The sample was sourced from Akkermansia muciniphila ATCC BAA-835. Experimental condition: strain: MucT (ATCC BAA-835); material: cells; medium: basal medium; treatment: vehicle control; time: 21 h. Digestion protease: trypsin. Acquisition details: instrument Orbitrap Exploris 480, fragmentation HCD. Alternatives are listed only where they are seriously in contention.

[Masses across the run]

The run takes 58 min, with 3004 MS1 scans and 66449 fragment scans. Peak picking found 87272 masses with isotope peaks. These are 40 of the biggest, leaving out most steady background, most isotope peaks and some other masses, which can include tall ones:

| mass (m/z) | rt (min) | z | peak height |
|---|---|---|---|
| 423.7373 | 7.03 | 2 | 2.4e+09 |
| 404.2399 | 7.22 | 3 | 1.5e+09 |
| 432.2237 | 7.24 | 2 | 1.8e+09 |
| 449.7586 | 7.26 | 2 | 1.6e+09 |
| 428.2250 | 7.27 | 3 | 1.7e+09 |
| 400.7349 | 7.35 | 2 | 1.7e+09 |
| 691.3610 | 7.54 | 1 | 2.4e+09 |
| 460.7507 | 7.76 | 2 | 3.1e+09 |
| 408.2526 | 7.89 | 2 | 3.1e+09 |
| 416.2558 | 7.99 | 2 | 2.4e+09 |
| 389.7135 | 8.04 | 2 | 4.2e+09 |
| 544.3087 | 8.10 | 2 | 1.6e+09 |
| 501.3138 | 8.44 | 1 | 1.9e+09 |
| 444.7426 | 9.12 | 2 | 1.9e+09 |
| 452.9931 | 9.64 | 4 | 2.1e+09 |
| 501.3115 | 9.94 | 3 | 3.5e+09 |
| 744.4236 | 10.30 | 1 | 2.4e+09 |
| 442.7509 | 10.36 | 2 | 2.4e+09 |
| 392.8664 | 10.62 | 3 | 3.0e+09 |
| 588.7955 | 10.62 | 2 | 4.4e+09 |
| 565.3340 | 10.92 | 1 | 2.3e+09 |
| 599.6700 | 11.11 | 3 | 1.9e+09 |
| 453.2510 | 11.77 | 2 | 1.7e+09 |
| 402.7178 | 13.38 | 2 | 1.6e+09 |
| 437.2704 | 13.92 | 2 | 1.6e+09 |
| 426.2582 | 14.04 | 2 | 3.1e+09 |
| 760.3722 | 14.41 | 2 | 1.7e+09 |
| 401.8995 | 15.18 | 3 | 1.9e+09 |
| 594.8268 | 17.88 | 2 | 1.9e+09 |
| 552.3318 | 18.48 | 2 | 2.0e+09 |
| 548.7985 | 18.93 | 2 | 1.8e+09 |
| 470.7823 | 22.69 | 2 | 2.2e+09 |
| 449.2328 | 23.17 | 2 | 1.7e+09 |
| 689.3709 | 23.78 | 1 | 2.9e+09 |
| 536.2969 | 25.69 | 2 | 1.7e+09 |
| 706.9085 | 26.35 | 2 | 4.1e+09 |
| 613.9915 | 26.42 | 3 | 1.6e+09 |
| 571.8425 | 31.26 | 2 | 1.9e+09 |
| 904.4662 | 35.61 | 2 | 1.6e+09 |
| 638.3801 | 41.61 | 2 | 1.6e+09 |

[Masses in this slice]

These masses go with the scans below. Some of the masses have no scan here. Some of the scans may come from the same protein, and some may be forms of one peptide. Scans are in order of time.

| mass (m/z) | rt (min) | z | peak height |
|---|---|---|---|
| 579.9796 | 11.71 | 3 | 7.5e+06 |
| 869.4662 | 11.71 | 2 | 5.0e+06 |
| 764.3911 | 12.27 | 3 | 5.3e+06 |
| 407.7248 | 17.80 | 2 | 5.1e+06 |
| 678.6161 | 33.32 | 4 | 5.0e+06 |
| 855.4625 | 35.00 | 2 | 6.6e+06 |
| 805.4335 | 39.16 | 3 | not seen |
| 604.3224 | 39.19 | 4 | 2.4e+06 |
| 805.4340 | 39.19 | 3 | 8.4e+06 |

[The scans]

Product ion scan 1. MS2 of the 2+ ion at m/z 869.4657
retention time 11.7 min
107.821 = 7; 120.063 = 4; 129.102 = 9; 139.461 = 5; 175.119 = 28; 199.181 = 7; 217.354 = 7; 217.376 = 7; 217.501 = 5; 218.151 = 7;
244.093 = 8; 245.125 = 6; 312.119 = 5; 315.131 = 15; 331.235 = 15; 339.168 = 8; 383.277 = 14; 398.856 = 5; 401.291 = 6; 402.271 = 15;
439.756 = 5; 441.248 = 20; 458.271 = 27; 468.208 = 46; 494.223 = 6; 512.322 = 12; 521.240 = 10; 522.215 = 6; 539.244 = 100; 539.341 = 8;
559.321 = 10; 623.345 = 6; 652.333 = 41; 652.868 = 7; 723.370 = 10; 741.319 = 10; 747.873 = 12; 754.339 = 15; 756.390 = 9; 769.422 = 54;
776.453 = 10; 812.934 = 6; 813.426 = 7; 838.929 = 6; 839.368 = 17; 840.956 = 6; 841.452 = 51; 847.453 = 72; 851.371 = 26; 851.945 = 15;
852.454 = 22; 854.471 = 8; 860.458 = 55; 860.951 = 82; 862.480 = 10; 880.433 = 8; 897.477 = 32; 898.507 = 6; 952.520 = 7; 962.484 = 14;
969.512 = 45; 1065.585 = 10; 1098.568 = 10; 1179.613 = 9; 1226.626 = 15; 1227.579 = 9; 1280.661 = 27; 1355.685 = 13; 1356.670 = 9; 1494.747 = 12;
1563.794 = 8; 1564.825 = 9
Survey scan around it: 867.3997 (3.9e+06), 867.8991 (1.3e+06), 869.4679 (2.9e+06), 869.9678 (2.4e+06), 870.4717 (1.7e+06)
Ranked matches: {"ILREQEQPANTPVSR": "99%"}
Protein: Uncharacterized protein (Amuc_1945, B2UNP2)
Peak identities:
mz,ion
175.119,y1
199.181,a2
245.125,y2-NH3
383.277,b3
441.248,y4-NH3
458.271,y4
512.322,b4
559.321,y5
623.345,b5-NH3
747.873,y13-NH3++
756.390,y13++
769.422,b6
812.934,y14++
841.452,y8
860.458,precursor-H2O++
860.951,precursor-NH3++
897.477,b7
969.512,y9
1065.585,b9
1098.568,y10
1179.613,b10
1226.626,y11
1280.661,b11
1494.747,y13-NH3
1563.794,b14

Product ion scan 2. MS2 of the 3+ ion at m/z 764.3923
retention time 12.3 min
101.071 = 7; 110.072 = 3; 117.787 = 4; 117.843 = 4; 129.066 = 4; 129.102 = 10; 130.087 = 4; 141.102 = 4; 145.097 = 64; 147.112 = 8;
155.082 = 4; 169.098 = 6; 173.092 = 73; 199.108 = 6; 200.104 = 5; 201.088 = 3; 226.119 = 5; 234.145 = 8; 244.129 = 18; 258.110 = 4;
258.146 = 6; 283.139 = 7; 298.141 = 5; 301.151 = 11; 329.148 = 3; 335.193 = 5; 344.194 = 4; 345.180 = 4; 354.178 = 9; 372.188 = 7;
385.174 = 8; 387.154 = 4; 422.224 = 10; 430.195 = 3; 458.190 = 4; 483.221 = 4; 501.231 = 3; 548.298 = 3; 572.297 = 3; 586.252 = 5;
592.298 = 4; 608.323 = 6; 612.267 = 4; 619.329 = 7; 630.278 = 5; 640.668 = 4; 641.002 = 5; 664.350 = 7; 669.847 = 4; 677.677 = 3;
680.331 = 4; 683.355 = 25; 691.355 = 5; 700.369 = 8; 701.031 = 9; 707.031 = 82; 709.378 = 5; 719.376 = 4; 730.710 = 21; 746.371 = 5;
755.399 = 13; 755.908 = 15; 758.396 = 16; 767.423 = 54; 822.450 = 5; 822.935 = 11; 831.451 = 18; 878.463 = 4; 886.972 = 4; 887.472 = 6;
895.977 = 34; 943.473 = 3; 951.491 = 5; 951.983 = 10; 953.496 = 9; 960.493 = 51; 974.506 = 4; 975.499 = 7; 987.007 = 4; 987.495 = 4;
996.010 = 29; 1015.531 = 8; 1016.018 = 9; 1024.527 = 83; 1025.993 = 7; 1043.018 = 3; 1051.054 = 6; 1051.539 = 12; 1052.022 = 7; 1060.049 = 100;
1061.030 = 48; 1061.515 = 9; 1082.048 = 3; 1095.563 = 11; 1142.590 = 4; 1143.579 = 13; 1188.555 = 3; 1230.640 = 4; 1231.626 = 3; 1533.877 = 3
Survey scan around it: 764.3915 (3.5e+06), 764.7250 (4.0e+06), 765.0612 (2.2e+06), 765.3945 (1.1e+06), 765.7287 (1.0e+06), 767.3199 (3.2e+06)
Ranked matches: {"TAAGAEEQPAKRQPFTSVSTSK": "99%"}
Protein: Uncharacterized protein (Amuc_1945, B2UNP2)
Peak identities:
mz,ion
101.071,Imm-Q
129.066,int AG
129.102,y1-H2O
130.087,y1-NH3
141.102,int PA-CO
145.097,a2
147.112,y1
155.082,b2-H2O
169.098,int PA
173.092,b2
200.104,int AAG
201.088,int AE
226.119,b3-H2O
234.145,y2
244.129,b3
258.110,int EQ
283.139,b4-H2O
301.151,b4
329.148,int AGAE
335.193,y3
344.194,a5
354.178,b5-H2O
372.188,b5
387.154,int EEQ
422.224,y4
458.190,int AEEQ
483.221,b6-H2O
501.231,b6
608.323,y6
612.267,b7-H2O
619.329,y11++
630.278,b7
669.847,b13++
683.355,y19+++
691.355,y7-H2O
707.031,y20+++
709.378,y7
730.710,y21+++
758.396,precursor-H2O+++
767.423,y14++
822.450,y15-H2O++
822.935,y15-NH3++
831.451,y15++
886.972,y16-H2O++
887.472,y16-NH3++
895.977,y16++
951.491,y17-H2O++
951.983,y17-NH3++
953.496,y9
960.493,y17++
987.007,y18-H2O++
987.495,y18-NH3++
996.010,y18++
1015.531,y19-H2O++
1016.018,y19-NH3++
1024.527,y19++
1051.539,y20-NH3++
1060.049,y20++
1095.563,y21++

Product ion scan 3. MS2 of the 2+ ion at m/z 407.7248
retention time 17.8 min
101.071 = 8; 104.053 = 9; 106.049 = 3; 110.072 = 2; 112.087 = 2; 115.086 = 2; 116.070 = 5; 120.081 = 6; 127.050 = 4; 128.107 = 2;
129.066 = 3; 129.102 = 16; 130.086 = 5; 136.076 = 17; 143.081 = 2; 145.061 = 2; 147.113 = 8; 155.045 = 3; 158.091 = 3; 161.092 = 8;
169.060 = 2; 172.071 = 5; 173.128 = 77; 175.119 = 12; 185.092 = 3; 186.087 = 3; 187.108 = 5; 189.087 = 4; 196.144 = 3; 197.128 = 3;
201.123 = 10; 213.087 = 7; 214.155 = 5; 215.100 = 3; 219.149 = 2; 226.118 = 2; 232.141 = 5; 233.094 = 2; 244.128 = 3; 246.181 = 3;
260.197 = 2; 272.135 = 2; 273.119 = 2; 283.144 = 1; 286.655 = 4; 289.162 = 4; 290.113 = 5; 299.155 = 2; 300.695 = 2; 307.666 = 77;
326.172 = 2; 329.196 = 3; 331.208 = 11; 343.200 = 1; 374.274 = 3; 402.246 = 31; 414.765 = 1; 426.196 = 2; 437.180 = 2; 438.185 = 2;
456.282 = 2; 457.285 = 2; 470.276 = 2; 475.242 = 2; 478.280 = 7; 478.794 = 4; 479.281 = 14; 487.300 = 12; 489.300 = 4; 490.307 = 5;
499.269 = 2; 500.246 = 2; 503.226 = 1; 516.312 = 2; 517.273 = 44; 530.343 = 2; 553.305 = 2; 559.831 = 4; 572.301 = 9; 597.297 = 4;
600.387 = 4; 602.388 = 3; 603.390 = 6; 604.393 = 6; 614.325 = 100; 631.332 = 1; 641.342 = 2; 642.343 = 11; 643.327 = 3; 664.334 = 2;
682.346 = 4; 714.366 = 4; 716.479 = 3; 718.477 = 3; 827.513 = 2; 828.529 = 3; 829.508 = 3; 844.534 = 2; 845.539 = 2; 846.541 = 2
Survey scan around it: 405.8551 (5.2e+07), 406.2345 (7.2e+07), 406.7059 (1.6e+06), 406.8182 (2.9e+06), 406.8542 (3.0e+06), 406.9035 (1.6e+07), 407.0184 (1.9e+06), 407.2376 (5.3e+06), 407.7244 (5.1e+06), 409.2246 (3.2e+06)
Ranked matches: {"SLPDLNR": "99%"}
Protein: Uncharacterized protein (Amuc_1945, B2UNP2)
Peak identities:
mz,ion
112.087,Imm-R-NH3
158.091,y1-NH3
173.128,a2
175.119,y1
185.092,int PD-CO
201.123,b2
213.087,int PD
272.135,y2-NH3
289.162,y2
299.155,y5-NH3++
307.666,y5++
326.172,int LPD
402.246,y3
500.246,y4-NH3
517.273,y4
597.297,y5-NH3
614.325,y5

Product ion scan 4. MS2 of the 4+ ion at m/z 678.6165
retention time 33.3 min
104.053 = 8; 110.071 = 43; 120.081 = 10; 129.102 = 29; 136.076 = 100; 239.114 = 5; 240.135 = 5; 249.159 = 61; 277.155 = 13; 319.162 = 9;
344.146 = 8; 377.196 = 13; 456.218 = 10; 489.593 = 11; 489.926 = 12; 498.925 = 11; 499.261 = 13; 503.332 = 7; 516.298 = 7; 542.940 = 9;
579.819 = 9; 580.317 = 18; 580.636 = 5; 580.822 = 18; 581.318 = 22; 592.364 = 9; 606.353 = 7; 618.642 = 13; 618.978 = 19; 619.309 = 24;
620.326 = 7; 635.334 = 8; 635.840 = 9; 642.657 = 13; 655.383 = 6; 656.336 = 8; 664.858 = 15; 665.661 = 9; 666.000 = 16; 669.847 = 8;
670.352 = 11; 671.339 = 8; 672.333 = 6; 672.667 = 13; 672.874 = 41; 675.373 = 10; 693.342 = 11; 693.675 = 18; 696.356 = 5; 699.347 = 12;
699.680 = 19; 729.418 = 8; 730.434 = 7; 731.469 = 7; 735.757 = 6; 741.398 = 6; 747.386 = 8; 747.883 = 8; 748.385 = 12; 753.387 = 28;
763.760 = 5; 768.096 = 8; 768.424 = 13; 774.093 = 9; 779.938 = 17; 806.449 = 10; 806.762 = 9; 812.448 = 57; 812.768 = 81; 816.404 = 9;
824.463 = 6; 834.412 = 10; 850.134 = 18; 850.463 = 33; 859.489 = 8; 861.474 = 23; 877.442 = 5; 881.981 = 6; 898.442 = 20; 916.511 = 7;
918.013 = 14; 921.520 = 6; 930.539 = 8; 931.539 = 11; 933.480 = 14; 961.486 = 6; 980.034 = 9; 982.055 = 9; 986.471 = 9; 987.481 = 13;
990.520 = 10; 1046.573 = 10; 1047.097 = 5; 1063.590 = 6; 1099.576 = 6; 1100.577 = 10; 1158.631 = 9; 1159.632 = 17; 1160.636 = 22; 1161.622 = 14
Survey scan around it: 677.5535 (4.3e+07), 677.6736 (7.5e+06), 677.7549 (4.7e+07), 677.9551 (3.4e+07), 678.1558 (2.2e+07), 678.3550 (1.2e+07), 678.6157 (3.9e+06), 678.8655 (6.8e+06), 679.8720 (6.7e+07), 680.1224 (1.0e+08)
Ranked matches: {"YLDDIEKLYTLPARAPVPSLHGKD": "99%"}
Protein: Uncharacterized protein (Amuc_1945, B2UNP2)
Peak identities:
mz,ion
110.071,Imm-H
136.076,Imm-Y
249.159,a2
277.155,b2
319.162,y3
344.146,int LDD
377.196,y7++
456.218,y4
579.819,y11-H2O++
580.317,y11-NH3++
580.822,y21++++
619.309,b10-NH3++
656.336,y6
672.874,y13++
729.418,y14++
735.757,y20+++
753.387,y7
774.093,y21+++
779.938,y15++
812.448,y22+++
850.134,y23+++
850.463,y23+++ isotope
861.474,y16++
877.442,b7
881.981,b15++
918.013,y17++
980.034,b17++
982.055,y18++
990.520,b8
1046.573,y19++
1158.631,y11-H2O
1159.632,y11-NH3
1160.636,y21++

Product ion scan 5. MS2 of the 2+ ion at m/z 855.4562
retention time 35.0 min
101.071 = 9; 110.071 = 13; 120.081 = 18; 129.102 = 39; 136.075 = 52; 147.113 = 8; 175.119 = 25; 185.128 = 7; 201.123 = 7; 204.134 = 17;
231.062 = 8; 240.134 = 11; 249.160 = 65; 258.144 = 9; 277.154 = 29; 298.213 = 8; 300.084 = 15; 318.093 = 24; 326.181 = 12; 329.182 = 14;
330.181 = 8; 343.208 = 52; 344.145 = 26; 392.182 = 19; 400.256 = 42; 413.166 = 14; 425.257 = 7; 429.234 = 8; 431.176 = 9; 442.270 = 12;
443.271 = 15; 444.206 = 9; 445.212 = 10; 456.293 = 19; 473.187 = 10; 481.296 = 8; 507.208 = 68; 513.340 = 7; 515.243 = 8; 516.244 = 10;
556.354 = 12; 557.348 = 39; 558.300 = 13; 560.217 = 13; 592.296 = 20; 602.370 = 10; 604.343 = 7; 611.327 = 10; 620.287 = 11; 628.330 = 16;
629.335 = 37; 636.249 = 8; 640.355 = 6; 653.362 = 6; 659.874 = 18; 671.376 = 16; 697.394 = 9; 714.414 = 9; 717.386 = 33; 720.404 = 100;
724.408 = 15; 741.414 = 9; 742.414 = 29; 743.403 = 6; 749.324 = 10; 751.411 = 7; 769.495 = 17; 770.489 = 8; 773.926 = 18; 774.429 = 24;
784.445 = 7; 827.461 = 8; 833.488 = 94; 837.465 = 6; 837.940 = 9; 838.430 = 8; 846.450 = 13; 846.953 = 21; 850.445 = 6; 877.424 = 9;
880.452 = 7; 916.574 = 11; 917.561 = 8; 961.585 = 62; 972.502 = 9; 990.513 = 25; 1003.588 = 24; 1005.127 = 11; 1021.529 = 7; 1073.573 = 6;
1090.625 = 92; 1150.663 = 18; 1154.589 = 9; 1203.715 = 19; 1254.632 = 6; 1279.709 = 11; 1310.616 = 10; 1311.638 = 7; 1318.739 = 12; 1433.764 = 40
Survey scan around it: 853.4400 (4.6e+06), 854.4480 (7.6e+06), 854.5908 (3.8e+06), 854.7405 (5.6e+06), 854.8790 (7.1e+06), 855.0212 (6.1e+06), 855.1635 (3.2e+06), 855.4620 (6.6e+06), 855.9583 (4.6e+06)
Against scan 4, the neutral mass is about 1001.54 Da lighter. Recurring here: scan 4's b2, b7 and b8. Moved by the same mass, divided by the ion's charge: scan 4's y18++ to 481.296 (y8++ here), y21++ to 659.874 (y11++ here).
Ranked matches: {"YLDDIEKLYTLPAR": "99%"}
Protein: Uncharacterized protein (Amuc_1945, B2UNP2)
Peak identities:
mz,ion
136.075,Imm-Y
175.119,y1
240.134,int EK-H2O
249.160,a2
258.144,int EK
277.154,b2
326.181,y3-NH3
343.208,y3
344.145,int LDD
392.182,b3
456.293,y4
473.187,int DDIE
481.296,y8++
507.208,b4
557.348,y5
592.296,a5
620.287,b5
659.874,y11++
717.386,y12++
720.404,y6
773.926,y13++
774.429,y13++ isotope
833.488,y7
846.450,precursor-H2O++
846.953,precursor-NH3++
877.424,b7
961.585,y8
972.502,b8-H2O
990.513,b8
1090.625,y9
1203.715,y10
1254.632,b10
1318.739,y11
1433.764,y12
Probable co-eluting peptide: DDSLEFSFGAKLPVGK [z=2] - y1 147.113, y2 204.134, b2 231.062, b3 318.093, y4 400.256, b4 431.176, y5 513.340, b5 560.217, y8 769.495, y10 1003.588, y11 1150.663, y12 1279.709

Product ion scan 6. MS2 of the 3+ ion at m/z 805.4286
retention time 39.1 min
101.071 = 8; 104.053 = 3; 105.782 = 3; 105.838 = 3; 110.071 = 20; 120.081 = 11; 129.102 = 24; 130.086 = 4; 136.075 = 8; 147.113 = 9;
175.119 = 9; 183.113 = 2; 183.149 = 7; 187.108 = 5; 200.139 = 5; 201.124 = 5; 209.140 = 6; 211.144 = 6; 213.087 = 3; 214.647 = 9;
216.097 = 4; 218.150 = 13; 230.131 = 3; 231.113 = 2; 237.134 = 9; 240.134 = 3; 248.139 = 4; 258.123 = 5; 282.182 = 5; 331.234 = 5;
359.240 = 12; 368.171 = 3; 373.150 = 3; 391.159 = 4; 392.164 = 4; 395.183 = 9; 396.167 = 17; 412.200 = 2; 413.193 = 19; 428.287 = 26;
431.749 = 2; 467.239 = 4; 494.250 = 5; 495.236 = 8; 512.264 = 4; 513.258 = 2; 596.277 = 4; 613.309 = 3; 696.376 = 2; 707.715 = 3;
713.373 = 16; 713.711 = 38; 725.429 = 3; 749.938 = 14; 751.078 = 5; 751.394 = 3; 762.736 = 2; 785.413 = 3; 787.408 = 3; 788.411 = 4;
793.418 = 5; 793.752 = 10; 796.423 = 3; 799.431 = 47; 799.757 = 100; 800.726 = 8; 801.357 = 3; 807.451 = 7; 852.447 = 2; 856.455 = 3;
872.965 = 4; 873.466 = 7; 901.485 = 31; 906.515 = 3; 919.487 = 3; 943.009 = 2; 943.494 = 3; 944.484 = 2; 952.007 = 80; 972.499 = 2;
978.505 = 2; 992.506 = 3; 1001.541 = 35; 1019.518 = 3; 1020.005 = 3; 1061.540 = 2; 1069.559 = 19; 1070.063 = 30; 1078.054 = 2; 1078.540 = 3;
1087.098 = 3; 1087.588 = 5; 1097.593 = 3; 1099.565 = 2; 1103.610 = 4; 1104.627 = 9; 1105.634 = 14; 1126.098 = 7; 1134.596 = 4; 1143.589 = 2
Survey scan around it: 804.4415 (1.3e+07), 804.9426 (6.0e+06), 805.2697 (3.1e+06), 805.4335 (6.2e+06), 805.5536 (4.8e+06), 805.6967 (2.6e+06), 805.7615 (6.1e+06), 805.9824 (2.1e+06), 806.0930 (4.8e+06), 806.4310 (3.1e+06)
Ranked matches: {"QFHVTGMDSLLAGAIATRADAIR": "90%"}
Protein: Uncharacterized protein (Amuc_1945, B2UNP2)
Peak identities:
mz,ion
101.071,a1
104.053,Imm-M
110.071,Imm-H
120.081,Imm-F
175.119,y1
183.113,int VT-H2O
201.124,int VT
209.140,int HV-CO
237.134,int HV
248.139,a2
258.123,b2-H2O
359.240,y3
395.183,b3-H2O
396.167,b3-NH3
413.193,b3
494.250,b4-H2O
495.236,b4-NH3
512.264,b4
596.277,b5-NH3
613.309,b5
713.711,y21+++
749.938,y15++
762.736,y22+++
799.757,precursor-NH3+++
807.451,y16++
856.455,y8-NH3
872.965,y17++
873.466,y17++ isotope
901.485,y18++
943.009,y19-H2O++
943.494,y19-NH3++
952.007,y19++
1001.541,y20++
1019.518,b20-H2O++
1020.005,b20-NH3++
1070.063,y21++
1134.596,y22-H2O++

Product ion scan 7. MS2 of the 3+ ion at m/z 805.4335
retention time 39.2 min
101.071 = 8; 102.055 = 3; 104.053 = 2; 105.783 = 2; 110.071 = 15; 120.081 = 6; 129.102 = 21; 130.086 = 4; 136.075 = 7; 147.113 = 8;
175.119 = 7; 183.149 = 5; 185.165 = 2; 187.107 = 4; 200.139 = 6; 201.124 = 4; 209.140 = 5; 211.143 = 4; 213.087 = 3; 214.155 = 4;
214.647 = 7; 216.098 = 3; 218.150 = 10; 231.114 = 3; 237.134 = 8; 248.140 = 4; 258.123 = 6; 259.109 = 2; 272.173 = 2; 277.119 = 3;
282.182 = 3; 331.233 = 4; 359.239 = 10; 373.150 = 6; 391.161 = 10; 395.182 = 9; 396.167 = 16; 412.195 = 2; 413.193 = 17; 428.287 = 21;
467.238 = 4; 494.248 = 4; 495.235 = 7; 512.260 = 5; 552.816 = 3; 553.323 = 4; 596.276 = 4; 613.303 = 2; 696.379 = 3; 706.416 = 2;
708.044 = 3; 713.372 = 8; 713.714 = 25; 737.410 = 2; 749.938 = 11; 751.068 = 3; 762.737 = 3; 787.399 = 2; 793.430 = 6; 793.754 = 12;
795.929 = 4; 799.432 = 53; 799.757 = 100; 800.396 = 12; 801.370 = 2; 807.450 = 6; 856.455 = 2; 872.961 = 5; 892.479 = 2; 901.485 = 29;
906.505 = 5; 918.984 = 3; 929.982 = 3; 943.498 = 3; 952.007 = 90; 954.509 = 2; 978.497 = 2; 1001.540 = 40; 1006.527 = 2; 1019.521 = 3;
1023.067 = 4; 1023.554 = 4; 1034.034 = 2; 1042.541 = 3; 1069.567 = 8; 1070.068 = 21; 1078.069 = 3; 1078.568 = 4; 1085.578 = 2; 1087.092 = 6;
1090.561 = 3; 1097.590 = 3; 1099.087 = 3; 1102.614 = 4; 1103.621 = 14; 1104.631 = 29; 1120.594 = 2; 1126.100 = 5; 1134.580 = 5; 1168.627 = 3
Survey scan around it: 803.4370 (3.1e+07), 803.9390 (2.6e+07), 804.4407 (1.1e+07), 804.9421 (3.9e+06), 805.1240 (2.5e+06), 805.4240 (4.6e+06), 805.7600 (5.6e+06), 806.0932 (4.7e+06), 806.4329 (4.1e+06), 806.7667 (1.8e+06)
The same precursor as scan 6 and at about the same time. Recurring here: that scan's y15++, y16++, y18++, y19++, y20++, y21++, y21+++ and y22+++.
Ranked matches: {"QFHVTGMDSLLAGAIATRADAIR": "90%"}
Protein: Uncharacterized protein (Amuc_1945, B2UNP2)
Peak identities:
mz,ion
101.071,a1
104.053,Imm-M
110.071,Imm-H
120.081,Imm-F
175.119,y1
201.124,int VT
209.140,int HV-CO
237.134,int HV
248.140,a2
258.123,b2-H2O
259.109,b2-NH3
359.239,y3
395.182,b3-H2O
396.167,b3-NH3
413.193,b3
494.248,b4-H2O
495.235,b4-NH3
512.260,b4
596.276,b5-NH3
613.303,b5
706.416,y14++
713.714,y21+++
749.938,y15++
762.737,y22+++
801.370,b7
807.450,y16++
856.455,y8-NH3
892.479,y18-H2O++
901.485,y18++
943.498,y19-NH3++
952.007,y19++
1001.540,y20++
1019.521,b20-H2O++
1070.068,y21++

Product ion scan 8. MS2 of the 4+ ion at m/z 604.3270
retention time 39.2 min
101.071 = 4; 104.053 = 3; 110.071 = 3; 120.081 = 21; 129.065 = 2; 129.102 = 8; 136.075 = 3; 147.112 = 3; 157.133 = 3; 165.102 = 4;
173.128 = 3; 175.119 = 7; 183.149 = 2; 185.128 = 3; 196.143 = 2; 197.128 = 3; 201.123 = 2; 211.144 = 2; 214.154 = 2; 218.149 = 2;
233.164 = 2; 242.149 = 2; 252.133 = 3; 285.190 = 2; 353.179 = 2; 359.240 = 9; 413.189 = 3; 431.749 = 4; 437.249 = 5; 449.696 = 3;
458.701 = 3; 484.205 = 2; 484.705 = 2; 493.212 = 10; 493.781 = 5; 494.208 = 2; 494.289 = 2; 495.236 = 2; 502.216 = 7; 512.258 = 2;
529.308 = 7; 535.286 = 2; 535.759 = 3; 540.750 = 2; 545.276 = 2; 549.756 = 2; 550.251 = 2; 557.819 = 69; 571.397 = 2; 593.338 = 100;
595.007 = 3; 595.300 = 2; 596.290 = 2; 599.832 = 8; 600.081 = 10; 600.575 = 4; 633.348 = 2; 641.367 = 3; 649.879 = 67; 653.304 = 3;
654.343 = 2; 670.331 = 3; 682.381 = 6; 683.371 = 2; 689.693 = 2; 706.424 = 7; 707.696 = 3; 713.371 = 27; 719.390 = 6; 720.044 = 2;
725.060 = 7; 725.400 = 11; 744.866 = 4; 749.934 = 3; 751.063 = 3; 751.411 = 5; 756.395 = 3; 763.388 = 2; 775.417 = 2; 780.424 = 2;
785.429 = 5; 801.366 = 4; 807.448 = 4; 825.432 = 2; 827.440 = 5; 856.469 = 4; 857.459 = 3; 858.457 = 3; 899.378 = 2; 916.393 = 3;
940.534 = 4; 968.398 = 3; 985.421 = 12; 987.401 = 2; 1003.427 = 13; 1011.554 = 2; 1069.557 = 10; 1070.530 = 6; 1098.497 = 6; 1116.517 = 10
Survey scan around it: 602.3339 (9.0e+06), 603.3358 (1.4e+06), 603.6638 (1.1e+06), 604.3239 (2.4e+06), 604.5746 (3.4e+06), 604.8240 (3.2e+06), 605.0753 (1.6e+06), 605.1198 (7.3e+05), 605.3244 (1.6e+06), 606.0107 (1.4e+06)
Same neutral mass as scan 7, at another charge and at about the same time. Shared peaks include that scan's b3, b4, b7, y1, y3, y14++, y15++ and y16++.
Ranked matches: {"QFHVTGMDSLLAGAIATRADAIR": "90%"}
Protein: Uncharacterized protein (Amuc_1945, B2UNP2)
Peak identities:
mz,ion
101.071,a1
104.053,Imm-M
110.071,Imm-H
120.081,Imm-F
129.065,int AG
157.133,int LA-CO
173.128,int VT-CO
175.119,y1
185.128,int LA
201.123,int VT
242.149,int LAG
359.240,y3
413.189,b3
437.249,y8++
449.696,b8-H2O++
458.701,b8++
493.212,b9-H2O++
495.236,b4-NH3
502.216,b9++
512.258,b4
529.308,y10++
549.756,b10-H2O++
550.251,b10-NH3++
557.819,y11++
593.338,y12++
595.300,b5-H2O
596.290,b5-NH3
641.367,y13-NH3++
649.879,y13++
653.304,b6-NH3
670.331,b6
706.424,y14++
749.934,y15++
785.429,y7-NH3
801.366,b7
807.448,y16++
856.469,y8-NH3
899.378,b8-NH3
916.393,b8
985.421,b9-H2O
1003.427,b9
1098.497,b10-H2O
1116.517,b10

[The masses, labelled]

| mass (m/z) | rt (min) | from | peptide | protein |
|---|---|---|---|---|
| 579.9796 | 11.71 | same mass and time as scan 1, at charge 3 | ILREQEQPANTPVSR | Uncharacterized protein (B2UNP2) |
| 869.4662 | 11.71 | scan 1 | ILREQEQPANTPVSR | Uncharacterized protein (B2UNP2) |
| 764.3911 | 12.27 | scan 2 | TAAGAEEQPAKRQPFTSVSTSK | Uncharacterized protein (B2UNP2) |
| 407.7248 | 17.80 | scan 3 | SLPDLNR | Uncharacterized protein (B2UNP2) |
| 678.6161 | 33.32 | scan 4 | YLDDIEKLYTLPARAPVPSLHGKD | Uncharacterized protein (B2UNP2) |
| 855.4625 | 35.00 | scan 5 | YLDDIEKLYTLPAR | Uncharacterized protein (B2UNP2) |
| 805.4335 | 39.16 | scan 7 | QFHVTGMDSLLAGAIATRADAIR | Uncharacterized protein (B2UNP2) |
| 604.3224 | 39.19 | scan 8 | QFHVTGMDSLLAGAIATRADAIR | Uncharacterized protein (B2UNP2) |
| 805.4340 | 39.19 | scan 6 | QFHVTGMDSLLAGAIATRADAIR | Uncharacterized protein (B2UNP2) |

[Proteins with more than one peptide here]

- Scans 1, 2, 3, 4, 5, 6, 7 and 8: 6 peptides of Uncharacterized protein (Amuc_1945, B2UNP2). These scans cover residues 79-123, 381-387 and 480-518 of its 518 residues.